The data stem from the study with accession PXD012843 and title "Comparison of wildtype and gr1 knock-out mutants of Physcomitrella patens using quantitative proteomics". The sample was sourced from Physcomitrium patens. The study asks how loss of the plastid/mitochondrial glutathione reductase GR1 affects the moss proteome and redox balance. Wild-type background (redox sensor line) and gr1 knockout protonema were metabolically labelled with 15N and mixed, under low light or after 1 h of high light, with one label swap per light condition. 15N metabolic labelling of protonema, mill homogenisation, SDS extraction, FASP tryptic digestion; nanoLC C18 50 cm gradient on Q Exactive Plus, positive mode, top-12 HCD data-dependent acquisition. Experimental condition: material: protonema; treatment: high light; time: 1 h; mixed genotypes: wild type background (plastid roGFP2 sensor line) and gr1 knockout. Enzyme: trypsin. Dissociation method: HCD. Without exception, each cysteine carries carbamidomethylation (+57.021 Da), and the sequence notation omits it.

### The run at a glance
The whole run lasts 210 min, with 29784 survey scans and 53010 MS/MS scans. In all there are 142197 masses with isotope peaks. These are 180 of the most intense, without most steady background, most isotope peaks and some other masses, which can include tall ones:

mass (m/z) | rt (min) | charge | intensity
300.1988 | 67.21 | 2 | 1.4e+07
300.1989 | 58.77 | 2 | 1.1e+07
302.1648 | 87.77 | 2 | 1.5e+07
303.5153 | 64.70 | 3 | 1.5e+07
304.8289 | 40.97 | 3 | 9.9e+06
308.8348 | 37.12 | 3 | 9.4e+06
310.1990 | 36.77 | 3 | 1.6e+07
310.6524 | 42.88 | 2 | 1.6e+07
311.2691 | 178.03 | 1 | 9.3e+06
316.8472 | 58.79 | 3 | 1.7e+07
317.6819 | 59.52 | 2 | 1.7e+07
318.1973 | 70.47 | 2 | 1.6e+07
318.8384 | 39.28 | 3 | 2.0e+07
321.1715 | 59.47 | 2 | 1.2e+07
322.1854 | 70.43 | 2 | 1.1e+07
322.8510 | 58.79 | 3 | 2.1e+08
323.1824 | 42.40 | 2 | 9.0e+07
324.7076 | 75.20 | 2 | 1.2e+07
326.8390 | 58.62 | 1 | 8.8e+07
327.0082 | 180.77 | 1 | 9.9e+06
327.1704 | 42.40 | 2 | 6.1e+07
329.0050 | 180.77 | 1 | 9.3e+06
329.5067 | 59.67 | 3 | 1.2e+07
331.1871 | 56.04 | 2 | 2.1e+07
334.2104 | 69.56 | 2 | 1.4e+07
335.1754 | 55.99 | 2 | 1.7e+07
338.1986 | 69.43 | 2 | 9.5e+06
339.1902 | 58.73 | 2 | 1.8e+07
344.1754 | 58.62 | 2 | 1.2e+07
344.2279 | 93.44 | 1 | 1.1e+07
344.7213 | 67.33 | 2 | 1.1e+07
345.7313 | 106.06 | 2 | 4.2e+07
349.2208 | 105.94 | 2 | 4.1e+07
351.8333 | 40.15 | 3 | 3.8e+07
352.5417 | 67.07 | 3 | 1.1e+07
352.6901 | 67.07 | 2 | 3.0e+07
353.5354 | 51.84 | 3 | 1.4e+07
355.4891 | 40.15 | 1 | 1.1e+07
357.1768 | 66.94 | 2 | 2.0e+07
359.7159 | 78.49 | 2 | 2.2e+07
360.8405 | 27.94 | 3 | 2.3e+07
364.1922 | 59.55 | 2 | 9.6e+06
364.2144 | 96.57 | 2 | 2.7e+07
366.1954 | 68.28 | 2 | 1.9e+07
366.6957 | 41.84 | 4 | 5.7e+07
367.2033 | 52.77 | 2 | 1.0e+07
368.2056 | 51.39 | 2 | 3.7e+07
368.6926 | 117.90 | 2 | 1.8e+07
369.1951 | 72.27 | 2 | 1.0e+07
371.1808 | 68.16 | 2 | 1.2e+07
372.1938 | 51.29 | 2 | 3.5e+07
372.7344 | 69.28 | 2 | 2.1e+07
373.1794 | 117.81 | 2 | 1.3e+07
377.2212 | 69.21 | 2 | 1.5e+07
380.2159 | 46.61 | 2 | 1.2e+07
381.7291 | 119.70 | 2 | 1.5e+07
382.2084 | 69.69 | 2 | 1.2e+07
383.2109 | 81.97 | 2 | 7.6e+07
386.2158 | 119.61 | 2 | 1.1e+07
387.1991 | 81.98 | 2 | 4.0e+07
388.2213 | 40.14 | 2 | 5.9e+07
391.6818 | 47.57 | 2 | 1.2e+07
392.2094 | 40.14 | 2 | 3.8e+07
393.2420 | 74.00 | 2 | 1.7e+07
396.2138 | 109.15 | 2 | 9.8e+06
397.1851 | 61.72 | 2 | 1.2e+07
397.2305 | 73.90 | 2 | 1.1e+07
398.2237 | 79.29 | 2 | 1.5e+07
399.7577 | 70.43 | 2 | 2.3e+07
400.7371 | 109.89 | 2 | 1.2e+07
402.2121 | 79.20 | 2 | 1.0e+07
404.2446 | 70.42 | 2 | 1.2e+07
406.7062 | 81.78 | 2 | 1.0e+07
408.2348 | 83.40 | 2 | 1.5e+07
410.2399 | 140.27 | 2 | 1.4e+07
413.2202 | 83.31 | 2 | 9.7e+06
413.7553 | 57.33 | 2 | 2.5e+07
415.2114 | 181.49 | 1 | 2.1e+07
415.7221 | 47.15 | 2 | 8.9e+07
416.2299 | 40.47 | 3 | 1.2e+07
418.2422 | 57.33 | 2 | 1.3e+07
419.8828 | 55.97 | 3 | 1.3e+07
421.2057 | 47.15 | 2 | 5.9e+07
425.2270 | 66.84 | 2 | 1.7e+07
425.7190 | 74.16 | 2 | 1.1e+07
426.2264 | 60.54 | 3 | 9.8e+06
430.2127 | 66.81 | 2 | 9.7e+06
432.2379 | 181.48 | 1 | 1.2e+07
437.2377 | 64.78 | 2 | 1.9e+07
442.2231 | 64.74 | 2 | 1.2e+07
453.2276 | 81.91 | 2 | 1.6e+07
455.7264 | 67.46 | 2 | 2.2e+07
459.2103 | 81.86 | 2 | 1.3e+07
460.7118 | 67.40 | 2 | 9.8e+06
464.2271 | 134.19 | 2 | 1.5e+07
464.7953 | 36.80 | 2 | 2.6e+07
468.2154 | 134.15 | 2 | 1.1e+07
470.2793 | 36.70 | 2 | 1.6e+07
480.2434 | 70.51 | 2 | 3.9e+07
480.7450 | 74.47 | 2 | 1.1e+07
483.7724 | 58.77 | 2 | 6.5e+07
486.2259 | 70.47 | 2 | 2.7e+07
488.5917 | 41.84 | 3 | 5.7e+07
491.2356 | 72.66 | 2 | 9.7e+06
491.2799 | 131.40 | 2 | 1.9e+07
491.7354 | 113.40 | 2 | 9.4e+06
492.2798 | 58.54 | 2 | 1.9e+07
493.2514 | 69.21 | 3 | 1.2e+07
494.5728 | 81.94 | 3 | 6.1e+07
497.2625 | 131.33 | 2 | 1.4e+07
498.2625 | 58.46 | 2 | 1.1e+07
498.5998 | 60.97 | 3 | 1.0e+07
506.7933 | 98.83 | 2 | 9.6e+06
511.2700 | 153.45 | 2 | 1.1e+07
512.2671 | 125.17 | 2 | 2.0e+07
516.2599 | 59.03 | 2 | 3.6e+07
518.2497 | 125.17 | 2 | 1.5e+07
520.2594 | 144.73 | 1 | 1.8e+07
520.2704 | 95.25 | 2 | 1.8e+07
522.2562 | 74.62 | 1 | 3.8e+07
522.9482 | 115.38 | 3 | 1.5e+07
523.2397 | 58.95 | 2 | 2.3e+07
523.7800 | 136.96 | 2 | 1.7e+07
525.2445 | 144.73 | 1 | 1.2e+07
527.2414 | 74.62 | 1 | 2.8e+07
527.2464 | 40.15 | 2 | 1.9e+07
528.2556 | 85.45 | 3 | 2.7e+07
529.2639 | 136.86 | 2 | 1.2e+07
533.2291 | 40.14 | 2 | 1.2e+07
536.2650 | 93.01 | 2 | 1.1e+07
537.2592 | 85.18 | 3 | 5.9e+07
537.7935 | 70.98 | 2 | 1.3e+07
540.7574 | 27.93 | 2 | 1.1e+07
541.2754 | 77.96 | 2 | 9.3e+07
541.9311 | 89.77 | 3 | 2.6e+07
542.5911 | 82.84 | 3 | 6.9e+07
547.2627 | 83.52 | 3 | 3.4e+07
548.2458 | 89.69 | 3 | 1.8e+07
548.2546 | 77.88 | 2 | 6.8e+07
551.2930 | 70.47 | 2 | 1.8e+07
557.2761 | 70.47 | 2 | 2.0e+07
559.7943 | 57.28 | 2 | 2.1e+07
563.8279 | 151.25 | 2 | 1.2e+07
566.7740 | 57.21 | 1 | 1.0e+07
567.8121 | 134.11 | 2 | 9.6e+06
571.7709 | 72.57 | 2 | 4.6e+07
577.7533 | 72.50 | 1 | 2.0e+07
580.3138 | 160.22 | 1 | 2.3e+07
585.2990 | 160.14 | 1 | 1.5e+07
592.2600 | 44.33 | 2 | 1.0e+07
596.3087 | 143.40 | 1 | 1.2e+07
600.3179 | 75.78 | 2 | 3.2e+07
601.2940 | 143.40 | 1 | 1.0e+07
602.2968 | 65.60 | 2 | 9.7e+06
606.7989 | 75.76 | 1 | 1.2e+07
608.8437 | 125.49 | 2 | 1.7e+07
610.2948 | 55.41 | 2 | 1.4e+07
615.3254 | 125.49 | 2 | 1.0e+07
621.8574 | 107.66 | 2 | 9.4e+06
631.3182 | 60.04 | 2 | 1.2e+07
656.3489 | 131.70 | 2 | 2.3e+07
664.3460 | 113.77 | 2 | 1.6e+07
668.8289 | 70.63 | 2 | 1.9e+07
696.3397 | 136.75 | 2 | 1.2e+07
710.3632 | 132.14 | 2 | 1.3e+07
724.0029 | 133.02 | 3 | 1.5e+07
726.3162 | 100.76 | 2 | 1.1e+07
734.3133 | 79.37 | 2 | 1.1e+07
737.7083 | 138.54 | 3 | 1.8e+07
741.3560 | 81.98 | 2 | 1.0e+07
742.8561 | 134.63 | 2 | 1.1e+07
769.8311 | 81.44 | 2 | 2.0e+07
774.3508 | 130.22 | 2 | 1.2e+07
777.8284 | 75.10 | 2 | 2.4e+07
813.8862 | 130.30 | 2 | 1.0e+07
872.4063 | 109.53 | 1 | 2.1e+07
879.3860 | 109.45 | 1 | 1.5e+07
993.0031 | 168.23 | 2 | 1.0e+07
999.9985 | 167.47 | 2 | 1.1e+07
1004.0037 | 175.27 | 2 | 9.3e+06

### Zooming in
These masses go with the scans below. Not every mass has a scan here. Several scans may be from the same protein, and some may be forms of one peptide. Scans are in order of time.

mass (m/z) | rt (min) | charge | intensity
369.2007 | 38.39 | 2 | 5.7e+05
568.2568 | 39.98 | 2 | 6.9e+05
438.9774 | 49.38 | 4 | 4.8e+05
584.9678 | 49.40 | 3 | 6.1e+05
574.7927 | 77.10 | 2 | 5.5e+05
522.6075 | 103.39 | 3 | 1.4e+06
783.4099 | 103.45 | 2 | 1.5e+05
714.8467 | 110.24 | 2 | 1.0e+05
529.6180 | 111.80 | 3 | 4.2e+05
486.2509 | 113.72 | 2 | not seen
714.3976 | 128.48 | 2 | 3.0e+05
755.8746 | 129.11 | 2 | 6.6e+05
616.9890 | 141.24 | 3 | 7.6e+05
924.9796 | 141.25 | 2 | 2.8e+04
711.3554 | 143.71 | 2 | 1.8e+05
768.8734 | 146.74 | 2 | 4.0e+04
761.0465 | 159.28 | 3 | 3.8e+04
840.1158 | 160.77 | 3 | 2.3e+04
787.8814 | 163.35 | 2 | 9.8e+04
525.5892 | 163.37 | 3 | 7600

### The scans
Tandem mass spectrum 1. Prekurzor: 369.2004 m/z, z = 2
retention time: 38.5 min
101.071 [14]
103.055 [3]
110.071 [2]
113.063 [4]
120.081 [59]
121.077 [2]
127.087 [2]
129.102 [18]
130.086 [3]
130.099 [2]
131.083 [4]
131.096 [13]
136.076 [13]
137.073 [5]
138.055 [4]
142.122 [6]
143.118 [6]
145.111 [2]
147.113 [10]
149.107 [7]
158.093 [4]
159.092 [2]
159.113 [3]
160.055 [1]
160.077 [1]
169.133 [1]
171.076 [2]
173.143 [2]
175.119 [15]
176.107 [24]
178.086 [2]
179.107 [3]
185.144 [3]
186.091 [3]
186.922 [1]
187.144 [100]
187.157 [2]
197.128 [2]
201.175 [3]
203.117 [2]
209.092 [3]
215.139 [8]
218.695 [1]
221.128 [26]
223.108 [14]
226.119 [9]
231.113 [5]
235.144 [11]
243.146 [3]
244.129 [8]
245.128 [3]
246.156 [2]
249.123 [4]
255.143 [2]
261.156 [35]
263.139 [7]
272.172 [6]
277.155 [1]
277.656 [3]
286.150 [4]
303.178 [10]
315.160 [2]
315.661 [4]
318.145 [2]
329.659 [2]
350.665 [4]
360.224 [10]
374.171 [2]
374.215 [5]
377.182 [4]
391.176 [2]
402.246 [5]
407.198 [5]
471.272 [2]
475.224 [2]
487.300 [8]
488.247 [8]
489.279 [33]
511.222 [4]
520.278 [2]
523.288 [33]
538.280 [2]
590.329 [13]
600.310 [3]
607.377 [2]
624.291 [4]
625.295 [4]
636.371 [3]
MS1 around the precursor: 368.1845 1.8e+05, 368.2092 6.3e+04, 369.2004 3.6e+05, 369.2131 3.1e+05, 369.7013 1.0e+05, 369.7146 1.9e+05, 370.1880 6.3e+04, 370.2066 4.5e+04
Top hit: FTSVGAR [99%]
Source protein: AAA+ ATPase domain-containing protein (LOC112275748, A0A2K1IJD0)
Fragment annotation: 120.081 imm(F), 158.093 y1-NH3, 175.119 y1, 221.128 a2, 226.119 internal-SVG-H2O, 231.113 b2-H2O, 244.129 internal-SVG, 246.156 y2, 249.123 b2, 286.150 y3-NH3, 303.178 y3, 318.145 b3-H2O, 402.246 y4, 471.272 y5-H2O, 489.279 y5, 590.329 y6

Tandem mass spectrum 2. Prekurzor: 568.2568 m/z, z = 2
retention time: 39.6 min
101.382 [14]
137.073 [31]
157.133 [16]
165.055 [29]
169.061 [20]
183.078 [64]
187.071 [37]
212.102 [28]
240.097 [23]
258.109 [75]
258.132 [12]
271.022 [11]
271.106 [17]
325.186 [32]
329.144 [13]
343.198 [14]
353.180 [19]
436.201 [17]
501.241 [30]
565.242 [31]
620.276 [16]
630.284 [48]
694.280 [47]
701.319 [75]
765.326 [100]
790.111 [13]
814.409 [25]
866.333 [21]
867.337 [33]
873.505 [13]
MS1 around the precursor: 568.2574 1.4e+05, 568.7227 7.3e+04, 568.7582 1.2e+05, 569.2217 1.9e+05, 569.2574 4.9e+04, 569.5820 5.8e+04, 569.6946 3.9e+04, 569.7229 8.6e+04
Top hit: EGALAEENM[Oxidation]R [99%]
Source protein: Tr-type G domain-containing protein (LOC112284808, A9U245)
Fragment annotation: 169.061 b2-H2O, 187.071 b2, 240.097 b3-H2O, 258.109 b3, 353.180 b4-H2O, 436.201 y3, 501.241 y4-CH4SO, 565.242 y4, 630.284 y5-CH4SO, 694.280 y5, 701.319 y6-CH4SO, 765.326 y6, 814.409 y7-CH4SO

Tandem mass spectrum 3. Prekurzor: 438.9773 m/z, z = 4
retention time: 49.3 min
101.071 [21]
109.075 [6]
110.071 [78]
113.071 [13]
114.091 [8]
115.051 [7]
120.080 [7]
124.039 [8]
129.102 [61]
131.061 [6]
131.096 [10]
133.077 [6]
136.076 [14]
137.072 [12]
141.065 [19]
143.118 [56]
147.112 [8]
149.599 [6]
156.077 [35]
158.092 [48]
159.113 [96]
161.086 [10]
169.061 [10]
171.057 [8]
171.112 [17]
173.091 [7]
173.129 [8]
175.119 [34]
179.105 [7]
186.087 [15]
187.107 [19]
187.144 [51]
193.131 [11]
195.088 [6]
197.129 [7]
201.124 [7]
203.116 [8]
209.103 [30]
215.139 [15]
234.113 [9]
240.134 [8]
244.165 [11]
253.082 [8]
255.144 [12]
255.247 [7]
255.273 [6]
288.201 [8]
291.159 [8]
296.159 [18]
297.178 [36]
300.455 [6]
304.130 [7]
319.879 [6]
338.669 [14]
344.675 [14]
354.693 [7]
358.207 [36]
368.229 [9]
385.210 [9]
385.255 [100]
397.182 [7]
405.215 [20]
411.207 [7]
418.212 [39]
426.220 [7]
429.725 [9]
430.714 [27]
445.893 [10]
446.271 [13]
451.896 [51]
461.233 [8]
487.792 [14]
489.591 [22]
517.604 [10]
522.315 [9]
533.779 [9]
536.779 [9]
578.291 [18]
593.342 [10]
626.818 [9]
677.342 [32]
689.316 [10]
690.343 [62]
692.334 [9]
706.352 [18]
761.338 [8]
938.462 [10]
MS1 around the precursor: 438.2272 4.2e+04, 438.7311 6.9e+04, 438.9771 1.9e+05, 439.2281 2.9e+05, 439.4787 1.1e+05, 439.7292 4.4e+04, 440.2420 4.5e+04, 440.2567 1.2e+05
Top hit: NATLTGEKETDAHPIR [99%]
Source protein: Tr-type G domain-containing protein (LOC112284808, A9U245)
Fragment annotation: 110.071 imm(H), 158.092 a2, 169.061 b2-NH3, 175.119 y1, 186.087 b2, 193.131 y3 2+, 288.201 y2, 297.178 y5 2+, 354.693 y6 2+, 368.229 y3-NH3, 385.255 y3, 405.215 y7 2+, 418.212 y11 3+, 451.896 y12 3+, 461.233 y8-NH3 2+, 489.591 y13 3+, 522.315 y4, 533.779 y9 2+, 593.342 y5, 626.818 y11 2+, 677.342 y12 2+, 938.462 y8

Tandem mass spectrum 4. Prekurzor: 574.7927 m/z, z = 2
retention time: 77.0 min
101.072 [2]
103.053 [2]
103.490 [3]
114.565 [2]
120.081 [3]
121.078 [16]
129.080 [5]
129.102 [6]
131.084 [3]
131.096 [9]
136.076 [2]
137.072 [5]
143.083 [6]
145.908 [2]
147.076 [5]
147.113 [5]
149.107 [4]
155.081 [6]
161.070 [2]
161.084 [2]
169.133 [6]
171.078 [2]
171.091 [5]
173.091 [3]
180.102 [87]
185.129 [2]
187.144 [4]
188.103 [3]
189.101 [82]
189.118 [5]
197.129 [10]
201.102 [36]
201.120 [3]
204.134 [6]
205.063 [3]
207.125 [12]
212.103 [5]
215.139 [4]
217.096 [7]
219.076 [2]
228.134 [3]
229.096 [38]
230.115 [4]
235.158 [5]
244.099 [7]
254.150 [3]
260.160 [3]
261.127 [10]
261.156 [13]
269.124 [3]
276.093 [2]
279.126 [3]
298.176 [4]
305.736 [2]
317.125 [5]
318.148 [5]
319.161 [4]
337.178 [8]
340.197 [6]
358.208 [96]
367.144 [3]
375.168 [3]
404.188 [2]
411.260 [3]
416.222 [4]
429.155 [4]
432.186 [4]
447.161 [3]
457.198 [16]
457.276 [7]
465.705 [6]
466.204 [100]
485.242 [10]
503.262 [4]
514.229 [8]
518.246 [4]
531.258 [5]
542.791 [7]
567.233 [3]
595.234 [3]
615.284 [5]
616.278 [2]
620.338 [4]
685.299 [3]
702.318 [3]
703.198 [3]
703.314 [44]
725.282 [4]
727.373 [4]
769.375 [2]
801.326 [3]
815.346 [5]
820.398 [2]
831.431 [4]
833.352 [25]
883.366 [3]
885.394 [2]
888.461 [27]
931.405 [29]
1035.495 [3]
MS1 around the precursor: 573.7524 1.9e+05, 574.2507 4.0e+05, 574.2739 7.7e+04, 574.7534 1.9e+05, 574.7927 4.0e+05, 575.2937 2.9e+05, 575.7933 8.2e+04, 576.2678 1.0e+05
Top hit: IM[Oxidation]GPNYVPGGK [99%]
Source protein: Tr-type G domain-containing protein (LOC112284808, A9U245)
Fragment annotation: 129.102 y1-H2O, 136.076 imm(Y), 147.113 y1, 197.129 b2-CH4SO, 204.134 y2, 254.150 b3-CH4SO, 261.127 b2, 261.156 y3, 318.148 b3, 340.197 y4-H2O, 358.208 y4, 416.222 y8 2+, 457.276 y5, 518.246 y10 2+, 542.791 p-CH4SO 2+, 620.338 y6, 727.373 b7-CH4SO, 831.431 y8, 888.461 y9, 1035.495 y10

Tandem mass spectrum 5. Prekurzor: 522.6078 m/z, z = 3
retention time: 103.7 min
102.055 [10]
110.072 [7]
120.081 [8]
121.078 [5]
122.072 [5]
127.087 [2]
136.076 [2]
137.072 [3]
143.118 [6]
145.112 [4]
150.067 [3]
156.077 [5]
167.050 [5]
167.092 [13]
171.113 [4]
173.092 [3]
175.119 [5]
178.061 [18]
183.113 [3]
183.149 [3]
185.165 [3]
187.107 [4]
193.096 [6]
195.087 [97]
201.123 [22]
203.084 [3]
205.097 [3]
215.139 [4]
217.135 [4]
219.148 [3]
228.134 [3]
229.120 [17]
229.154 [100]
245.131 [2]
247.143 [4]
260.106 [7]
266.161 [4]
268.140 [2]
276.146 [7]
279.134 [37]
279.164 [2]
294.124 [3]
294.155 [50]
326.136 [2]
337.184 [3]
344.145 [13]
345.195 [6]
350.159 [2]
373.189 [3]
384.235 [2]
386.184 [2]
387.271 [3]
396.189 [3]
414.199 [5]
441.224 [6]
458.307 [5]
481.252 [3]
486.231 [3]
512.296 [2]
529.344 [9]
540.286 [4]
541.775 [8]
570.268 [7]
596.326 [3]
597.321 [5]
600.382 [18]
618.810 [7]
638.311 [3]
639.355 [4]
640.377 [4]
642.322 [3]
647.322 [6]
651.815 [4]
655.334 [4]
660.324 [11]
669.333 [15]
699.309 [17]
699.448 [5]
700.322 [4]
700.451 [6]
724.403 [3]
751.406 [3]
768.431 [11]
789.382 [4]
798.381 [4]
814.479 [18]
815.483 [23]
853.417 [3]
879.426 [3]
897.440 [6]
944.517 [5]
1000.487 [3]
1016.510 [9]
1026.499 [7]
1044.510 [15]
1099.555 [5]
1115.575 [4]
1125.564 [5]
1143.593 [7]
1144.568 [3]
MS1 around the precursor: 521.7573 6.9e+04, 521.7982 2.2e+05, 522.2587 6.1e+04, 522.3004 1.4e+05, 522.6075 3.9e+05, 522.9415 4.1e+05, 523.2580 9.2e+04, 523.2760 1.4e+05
Top hit: GHVFEEVQRPGTPL [99%]
Source protein: Tr-type G domain-containing protein (LOC112284808, A9U245)
Fragment annotation: 102.055 imm(E), 110.072 imm(H), 120.081 imm(F), 167.092 a2, 195.087 b2, 201.123 internal-EV-CO, 219.148 internal-VF-CO, 228.134 internal-VQ, 229.120 internal-EV, 229.154 y2, 247.143 internal-VF, 266.161 a3, 276.146 b3-H2O, 294.155 b3, 350.159 b6 2+, 384.235 internal-VQR, 441.224 b4, 541.775 b9 2+, 570.268 b5, 618.810 b11 2+, 640.377 y6, 660.324 b12-H2O 2+, 669.333 b12 2+, 699.309 b6, 751.406 y7-NH3, 768.431 y7, 798.381 b7

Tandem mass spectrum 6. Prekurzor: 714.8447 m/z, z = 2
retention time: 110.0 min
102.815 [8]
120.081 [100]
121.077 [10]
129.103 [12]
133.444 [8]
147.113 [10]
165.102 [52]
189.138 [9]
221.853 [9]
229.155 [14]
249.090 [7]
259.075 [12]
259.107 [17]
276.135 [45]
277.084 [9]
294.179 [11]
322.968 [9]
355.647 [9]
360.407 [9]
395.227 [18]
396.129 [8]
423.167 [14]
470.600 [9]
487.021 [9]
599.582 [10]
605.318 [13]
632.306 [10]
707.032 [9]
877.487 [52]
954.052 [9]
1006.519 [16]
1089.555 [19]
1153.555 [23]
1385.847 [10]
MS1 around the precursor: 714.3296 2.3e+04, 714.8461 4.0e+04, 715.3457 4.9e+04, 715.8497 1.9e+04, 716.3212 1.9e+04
Top hit: FQM[Oxidation]EPNTGITFK [99%]
Source protein: AAA+ ATPase domain-containing protein (LOC112275748, A0A2K1IJD0)
Fragment annotation: 120.081 imm(F), 129.103 y1-H2O, 147.113 y1, 249.090 internal-M[Oxidation]E-CO, 259.075 internal-M[Oxidation]E-H2O, 259.107 b2-NH3, 276.135 b2, 277.084 internal-M[Oxidation]E, 294.179 y2, 395.227 y3, 423.167 b3, 632.306 y11-H2O 2+, 877.487 y8, 1006.519 y9, 1089.555 y10-CH4SO, 1153.555 y10

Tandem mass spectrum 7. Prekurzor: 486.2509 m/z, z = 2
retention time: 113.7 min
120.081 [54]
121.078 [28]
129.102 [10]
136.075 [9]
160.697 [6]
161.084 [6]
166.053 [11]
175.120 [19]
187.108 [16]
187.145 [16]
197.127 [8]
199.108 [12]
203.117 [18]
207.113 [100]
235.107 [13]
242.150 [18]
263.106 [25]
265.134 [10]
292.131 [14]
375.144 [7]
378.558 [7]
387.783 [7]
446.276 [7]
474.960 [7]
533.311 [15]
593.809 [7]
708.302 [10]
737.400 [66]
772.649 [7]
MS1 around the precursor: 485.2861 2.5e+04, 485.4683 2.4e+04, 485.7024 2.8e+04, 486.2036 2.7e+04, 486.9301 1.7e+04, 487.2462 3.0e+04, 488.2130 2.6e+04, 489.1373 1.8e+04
Top hit: SFGFSGTLR [99%]
Source protein: Tr-type G domain-containing protein (LOC112284808, A9U245)
Fragment annotation: 120.081 imm(F), 175.120 y1, 207.113 a2, 235.107 b2, 292.131 b3, 446.276 y4, 533.311 y5, 737.400 y7

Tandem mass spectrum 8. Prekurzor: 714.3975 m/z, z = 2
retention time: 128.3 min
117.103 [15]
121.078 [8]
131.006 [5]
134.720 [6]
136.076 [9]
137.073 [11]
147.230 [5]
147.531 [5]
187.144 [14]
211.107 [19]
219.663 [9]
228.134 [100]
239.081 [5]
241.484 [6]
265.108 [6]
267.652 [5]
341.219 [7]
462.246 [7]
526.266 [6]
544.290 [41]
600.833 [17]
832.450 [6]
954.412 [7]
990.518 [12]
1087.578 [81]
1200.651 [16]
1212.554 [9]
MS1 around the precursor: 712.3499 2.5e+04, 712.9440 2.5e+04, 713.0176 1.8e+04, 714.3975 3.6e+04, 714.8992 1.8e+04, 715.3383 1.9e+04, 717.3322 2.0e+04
Top hit: VQLPGTSQELLSR [90%]
Source protein: AAA+ ATPase domain-containing protein (LOC112275748, A0A2K1IJD0)
Fragment annotation: 211.107 b2-NH3, 228.134 b2, 341.219 b3, 544.290 y10 2+, 600.833 y11 2+, 832.450 y7, 990.518 y9, 1087.578 y10, 1200.651 y11

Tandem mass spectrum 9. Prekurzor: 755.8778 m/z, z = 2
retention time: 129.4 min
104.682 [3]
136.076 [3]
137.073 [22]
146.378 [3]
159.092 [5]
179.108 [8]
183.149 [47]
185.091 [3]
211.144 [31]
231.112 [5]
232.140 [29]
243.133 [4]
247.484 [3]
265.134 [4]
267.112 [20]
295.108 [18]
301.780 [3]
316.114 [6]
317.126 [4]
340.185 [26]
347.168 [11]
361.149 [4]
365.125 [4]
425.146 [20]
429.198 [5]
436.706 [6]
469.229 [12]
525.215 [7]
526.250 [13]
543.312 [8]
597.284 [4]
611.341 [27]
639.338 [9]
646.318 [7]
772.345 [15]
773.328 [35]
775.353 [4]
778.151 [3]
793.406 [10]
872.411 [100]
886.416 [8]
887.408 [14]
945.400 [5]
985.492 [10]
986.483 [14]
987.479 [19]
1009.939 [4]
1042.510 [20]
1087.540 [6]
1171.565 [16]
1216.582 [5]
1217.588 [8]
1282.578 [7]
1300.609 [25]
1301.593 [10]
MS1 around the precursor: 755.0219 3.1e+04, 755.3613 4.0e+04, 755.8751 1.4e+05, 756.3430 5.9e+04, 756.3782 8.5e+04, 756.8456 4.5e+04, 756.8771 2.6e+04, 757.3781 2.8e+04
Top hit: PLEEGLPEAIDDGR [99%]
Source protein: Tr-type G domain-containing protein (LOC112284808, A9U245)
Fragment annotation: 183.149 a2, 211.144 b2, 232.140 y2, 243.133 internal-LE, 316.114 internal-EEG, 340.185 b3, 347.168 y3, 429.198 internal-LEEG, 436.706 y8 2+, 469.229 b4, 526.250 b5, 611.341 a6, 639.338 b6, 646.318 y6, 775.353 y7, 872.411 y8, 985.492 y9, 1042.510 y10, 1171.565 y11, 1282.578 y12-H2O, 1300.609 y12

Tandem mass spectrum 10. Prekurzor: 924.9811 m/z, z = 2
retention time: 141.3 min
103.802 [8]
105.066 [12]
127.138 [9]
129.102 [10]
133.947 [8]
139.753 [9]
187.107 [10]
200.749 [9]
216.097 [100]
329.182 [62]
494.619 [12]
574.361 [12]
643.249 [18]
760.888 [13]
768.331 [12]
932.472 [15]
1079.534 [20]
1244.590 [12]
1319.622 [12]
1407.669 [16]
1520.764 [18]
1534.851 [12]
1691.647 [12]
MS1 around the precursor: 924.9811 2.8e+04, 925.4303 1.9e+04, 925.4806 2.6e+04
Top hit: SQILAQEFGWDKDLAK [90%]
Source protein: Tr-type G domain-containing protein (LOC112284808, A9U245)
Fragment annotation: 129.102 y1-H2O, 216.097 b2, 329.182 b3, 574.361 y5, 760.888 y13 2+, 932.472 y8, 1079.534 y9, 1319.622 y11-NH3, 1407.669 y12, 1520.764 y13

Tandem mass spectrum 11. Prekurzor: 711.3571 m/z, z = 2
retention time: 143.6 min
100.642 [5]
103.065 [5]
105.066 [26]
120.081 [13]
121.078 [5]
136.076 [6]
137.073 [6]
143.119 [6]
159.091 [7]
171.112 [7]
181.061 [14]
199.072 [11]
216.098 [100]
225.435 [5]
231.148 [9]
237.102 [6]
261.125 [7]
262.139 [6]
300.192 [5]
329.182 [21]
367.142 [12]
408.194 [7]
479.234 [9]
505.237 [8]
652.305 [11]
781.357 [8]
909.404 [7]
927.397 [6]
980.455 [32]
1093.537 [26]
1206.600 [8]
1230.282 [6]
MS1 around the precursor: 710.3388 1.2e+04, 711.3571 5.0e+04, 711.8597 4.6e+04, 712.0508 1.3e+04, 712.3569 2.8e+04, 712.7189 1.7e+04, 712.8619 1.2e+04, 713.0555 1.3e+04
Compared with scan 10, this peptide measures about 427.25 Da lighter. Recurring here: that scan's b2 and b3. Shifted by that mass: scan 10's y8 to 505.237 (y4 here), y13 to 1093.537 (y9 here).
Top hit: SQILAQEFGWDK [99%]
Source protein: Tr-type G domain-containing protein (LOC112284808, A9U245)
Fragment annotation: 120.081 imm(F), 159.091 imm(W), 199.072 b2-NH3, 216.098 b2, 262.139 y2, 329.182 b3, 505.237 y4, 652.305 y5, 781.357 y6, 909.404 y7, 980.455 y8, 1093.537 y9, 1206.600 y10

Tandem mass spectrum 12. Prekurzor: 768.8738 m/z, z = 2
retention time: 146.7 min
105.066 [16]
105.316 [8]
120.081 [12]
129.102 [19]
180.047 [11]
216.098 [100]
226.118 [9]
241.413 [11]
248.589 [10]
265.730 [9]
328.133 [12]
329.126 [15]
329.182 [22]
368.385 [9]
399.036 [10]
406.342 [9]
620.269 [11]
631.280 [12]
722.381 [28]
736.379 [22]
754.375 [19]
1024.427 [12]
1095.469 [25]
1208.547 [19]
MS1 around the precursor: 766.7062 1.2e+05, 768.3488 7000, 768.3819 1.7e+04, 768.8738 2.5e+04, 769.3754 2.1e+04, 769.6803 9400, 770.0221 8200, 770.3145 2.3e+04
Compared with scan 11, this peptide measures about 115.03 Da heavier. The peaks in common include scan 11's b2 and b3. Shifted by that mass: that scan's y4 to 620.269 (y5 here), y7 to 1024.427 (y8 here), y8 to 1095.469 (y9 here), y9 to 1208.547 (y10 here).
Top hit: SQILAQEFGWDKD [90%]
Source protein: Tr-type G domain-containing protein (LOC112284808, A9U245)
Fragment annotation: 120.081 imm(F), 216.098 b2, 329.182 b3, 620.269 y5, 1024.427 y8, 1095.469 y9, 1208.547 y10

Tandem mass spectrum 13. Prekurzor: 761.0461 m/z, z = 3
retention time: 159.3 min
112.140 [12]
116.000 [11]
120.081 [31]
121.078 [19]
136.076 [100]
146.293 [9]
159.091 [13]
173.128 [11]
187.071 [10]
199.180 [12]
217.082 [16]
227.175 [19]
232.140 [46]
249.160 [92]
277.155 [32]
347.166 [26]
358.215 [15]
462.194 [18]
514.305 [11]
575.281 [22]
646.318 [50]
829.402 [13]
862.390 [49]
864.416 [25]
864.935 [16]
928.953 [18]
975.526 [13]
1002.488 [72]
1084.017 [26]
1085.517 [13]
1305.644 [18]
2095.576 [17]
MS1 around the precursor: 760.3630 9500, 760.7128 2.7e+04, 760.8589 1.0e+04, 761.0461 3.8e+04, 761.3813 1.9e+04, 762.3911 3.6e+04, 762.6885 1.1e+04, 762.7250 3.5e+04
Top hit: LYFEARPLEEGLSEAIDDGR isolated at M+1 [99%]
Source protein: a variant or close relative of Tr-type G domain-containing protein (LOC112284808, A9U245)
Fragment annotation: 120.081 imm(F), 136.076 imm(Y), 187.071 internal-EG, 217.082 internal-SE, 232.140 y2, 249.160 a2, 277.155 b2, 347.166 y3, 462.194 y4, 575.281 y5, 646.318 y6, 862.390 y8, 928.953 y17 2+, 1002.488 y18 2+, 1084.017 y19 2+, 1305.644 b11

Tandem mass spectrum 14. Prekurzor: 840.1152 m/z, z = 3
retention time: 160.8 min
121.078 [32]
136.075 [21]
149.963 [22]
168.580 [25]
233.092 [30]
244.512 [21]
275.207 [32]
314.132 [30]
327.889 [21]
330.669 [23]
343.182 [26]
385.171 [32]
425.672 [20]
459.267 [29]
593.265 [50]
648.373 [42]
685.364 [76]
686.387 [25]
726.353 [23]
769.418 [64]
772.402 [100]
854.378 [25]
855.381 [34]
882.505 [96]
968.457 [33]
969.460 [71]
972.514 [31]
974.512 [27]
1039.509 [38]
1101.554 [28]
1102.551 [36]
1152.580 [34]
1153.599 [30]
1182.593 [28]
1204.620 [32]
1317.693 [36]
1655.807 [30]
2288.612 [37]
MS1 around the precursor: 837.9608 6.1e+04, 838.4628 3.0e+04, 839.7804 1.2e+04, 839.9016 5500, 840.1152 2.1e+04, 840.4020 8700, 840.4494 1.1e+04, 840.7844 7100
Top hit: KVDLYENGTIAIVETVSPELGNR isolated at M+1 [90%]
Source protein: AAA+ ATPase domain-containing protein (LOC112275748, A0A2K1IJD0)
Fragment annotation: 136.075 imm(Y), 314.132 internal-SPE, 343.182 y6 2+, 459.267 y4, 685.364 y6, 772.402 y7, 972.514 y9, 1101.554 y10, 1102.551 y10 13C, 1204.620 b11, 1317.693 b12

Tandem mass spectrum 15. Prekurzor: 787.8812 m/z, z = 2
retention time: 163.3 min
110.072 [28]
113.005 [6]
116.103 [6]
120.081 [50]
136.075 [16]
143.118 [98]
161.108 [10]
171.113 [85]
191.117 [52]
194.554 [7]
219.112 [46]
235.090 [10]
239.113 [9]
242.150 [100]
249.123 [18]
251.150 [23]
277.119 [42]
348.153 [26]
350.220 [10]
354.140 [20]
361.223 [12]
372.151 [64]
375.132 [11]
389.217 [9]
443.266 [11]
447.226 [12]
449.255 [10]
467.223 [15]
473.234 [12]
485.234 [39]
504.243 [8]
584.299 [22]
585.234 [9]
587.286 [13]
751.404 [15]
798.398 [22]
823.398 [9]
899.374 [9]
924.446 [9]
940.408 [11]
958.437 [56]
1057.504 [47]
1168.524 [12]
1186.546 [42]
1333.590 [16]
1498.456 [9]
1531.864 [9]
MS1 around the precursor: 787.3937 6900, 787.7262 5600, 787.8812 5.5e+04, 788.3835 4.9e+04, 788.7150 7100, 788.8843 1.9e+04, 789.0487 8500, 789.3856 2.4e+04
Top hit: GIAFEVCDVVLHTD [99%]
Source protein: Tr-type G domain-containing protein (LOC112284808, A9U245)
Fragment annotation: 110.072 imm(H), 120.081 imm(F), 143.118 a2, 171.113 b2, 191.117 internal-AF-CO, 219.112 internal-AF, 235.090 y2, 239.113 internal-HT, 242.150 b3, 249.123 internal-FE-CO, 251.150 internal-LH, 277.119 internal-FE, 348.153 internal-AFE, 350.220 internal-VLH, 354.140 y3-H2O, 361.223 a4, 372.151 y3, 375.132 internal-VCD, 389.217 b4, 447.226 internal-AFEV, 467.223 y4-H2O, 485.234 y4, 584.299 y5, 798.398 y7, 940.408 y8-H2O, 958.437 y8, 1057.504 y9, 1168.524 y10-H2O, 1186.546 y10, 1333.590 y11

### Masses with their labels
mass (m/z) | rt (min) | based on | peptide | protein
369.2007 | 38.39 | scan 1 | FTSVGAR | AAA+ ATPase domain-containing protein (A0A2K1IJD0)
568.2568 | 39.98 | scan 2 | EGALAEENM[Oxidation]R | Tr-type G domain-containing protein (A9U245)
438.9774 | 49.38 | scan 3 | NATLTGEKETDAHPIR | Tr-type G domain-containing protein (A9U245)
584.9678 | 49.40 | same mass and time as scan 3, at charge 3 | NATLTGEKETDAHPIR | Tr-type G domain-containing protein (A9U245)
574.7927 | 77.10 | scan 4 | IM[Oxidation]GPNYVPGGK | Tr-type G domain-containing protein (A9U245)
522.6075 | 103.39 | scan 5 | GHVFEEVQRPGTPL | Tr-type G domain-containing protein (A9U245)
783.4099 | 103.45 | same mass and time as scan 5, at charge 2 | GHVFEEVQRPGTPL | Tr-type G domain-containing protein (A9U245)
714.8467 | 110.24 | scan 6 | FQM[Oxidation]EPNTGITFK | AAA+ ATPase domain-containing protein (A0A2K1IJD0)
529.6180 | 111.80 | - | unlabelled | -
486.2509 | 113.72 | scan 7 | SFGFSGTLR | Tr-type G domain-containing protein (A9U245)
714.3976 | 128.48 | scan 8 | VQLPGTSQELLSR | AAA+ ATPase domain-containing protein (A0A2K1IJD0)
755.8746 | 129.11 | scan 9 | PLEEGLPEAIDDGR | Tr-type G domain-containing protein (A9U245)
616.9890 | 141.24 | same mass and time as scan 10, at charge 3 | SQILAQEFGWDKDLAK | Tr-type G domain-containing protein (A9U245)
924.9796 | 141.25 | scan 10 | SQILAQEFGWDKDLAK | Tr-type G domain-containing protein (A9U245)
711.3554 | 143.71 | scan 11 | SQILAQEFGWDK | Tr-type G domain-containing protein (A9U245)
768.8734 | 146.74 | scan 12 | SQILAQEFGWDKD | Tr-type G domain-containing protein (A9U245)
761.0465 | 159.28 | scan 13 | LYFEARPLEEGLSEAIDDGR isolated at M+1 | a variant or close relative of Tr-type G domain-containing protein (A9U245)
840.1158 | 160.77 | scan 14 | KVDLYENGTIAIVETVSPELGNR isolated at M+1 | AAA+ ATPase domain-containing protein (A0A2K1IJD0)
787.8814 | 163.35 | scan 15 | GIAFEVCDVVLHTD | Tr-type G domain-containing protein (A9U245)
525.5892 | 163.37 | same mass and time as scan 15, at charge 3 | GIAFEVCDVVLHTD | Tr-type G domain-containing protein (A9U245)

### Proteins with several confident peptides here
- Scans 1, 6, 8 and 14: 4 peptides of AAA+ ATPase domain-containing protein (LOC112275748, A0A2K1IJD0). These scans cover residues 116-138, 144-156, 223-234 and 259-265 of its 696 residues.
- Scans 2, 3, 4, 5, 7, 9, 10, 11, 12, 13 and 15: 11 peptides of Tr-type G domain-containing protein (LOC112284808, A9U245) or of its close relatives.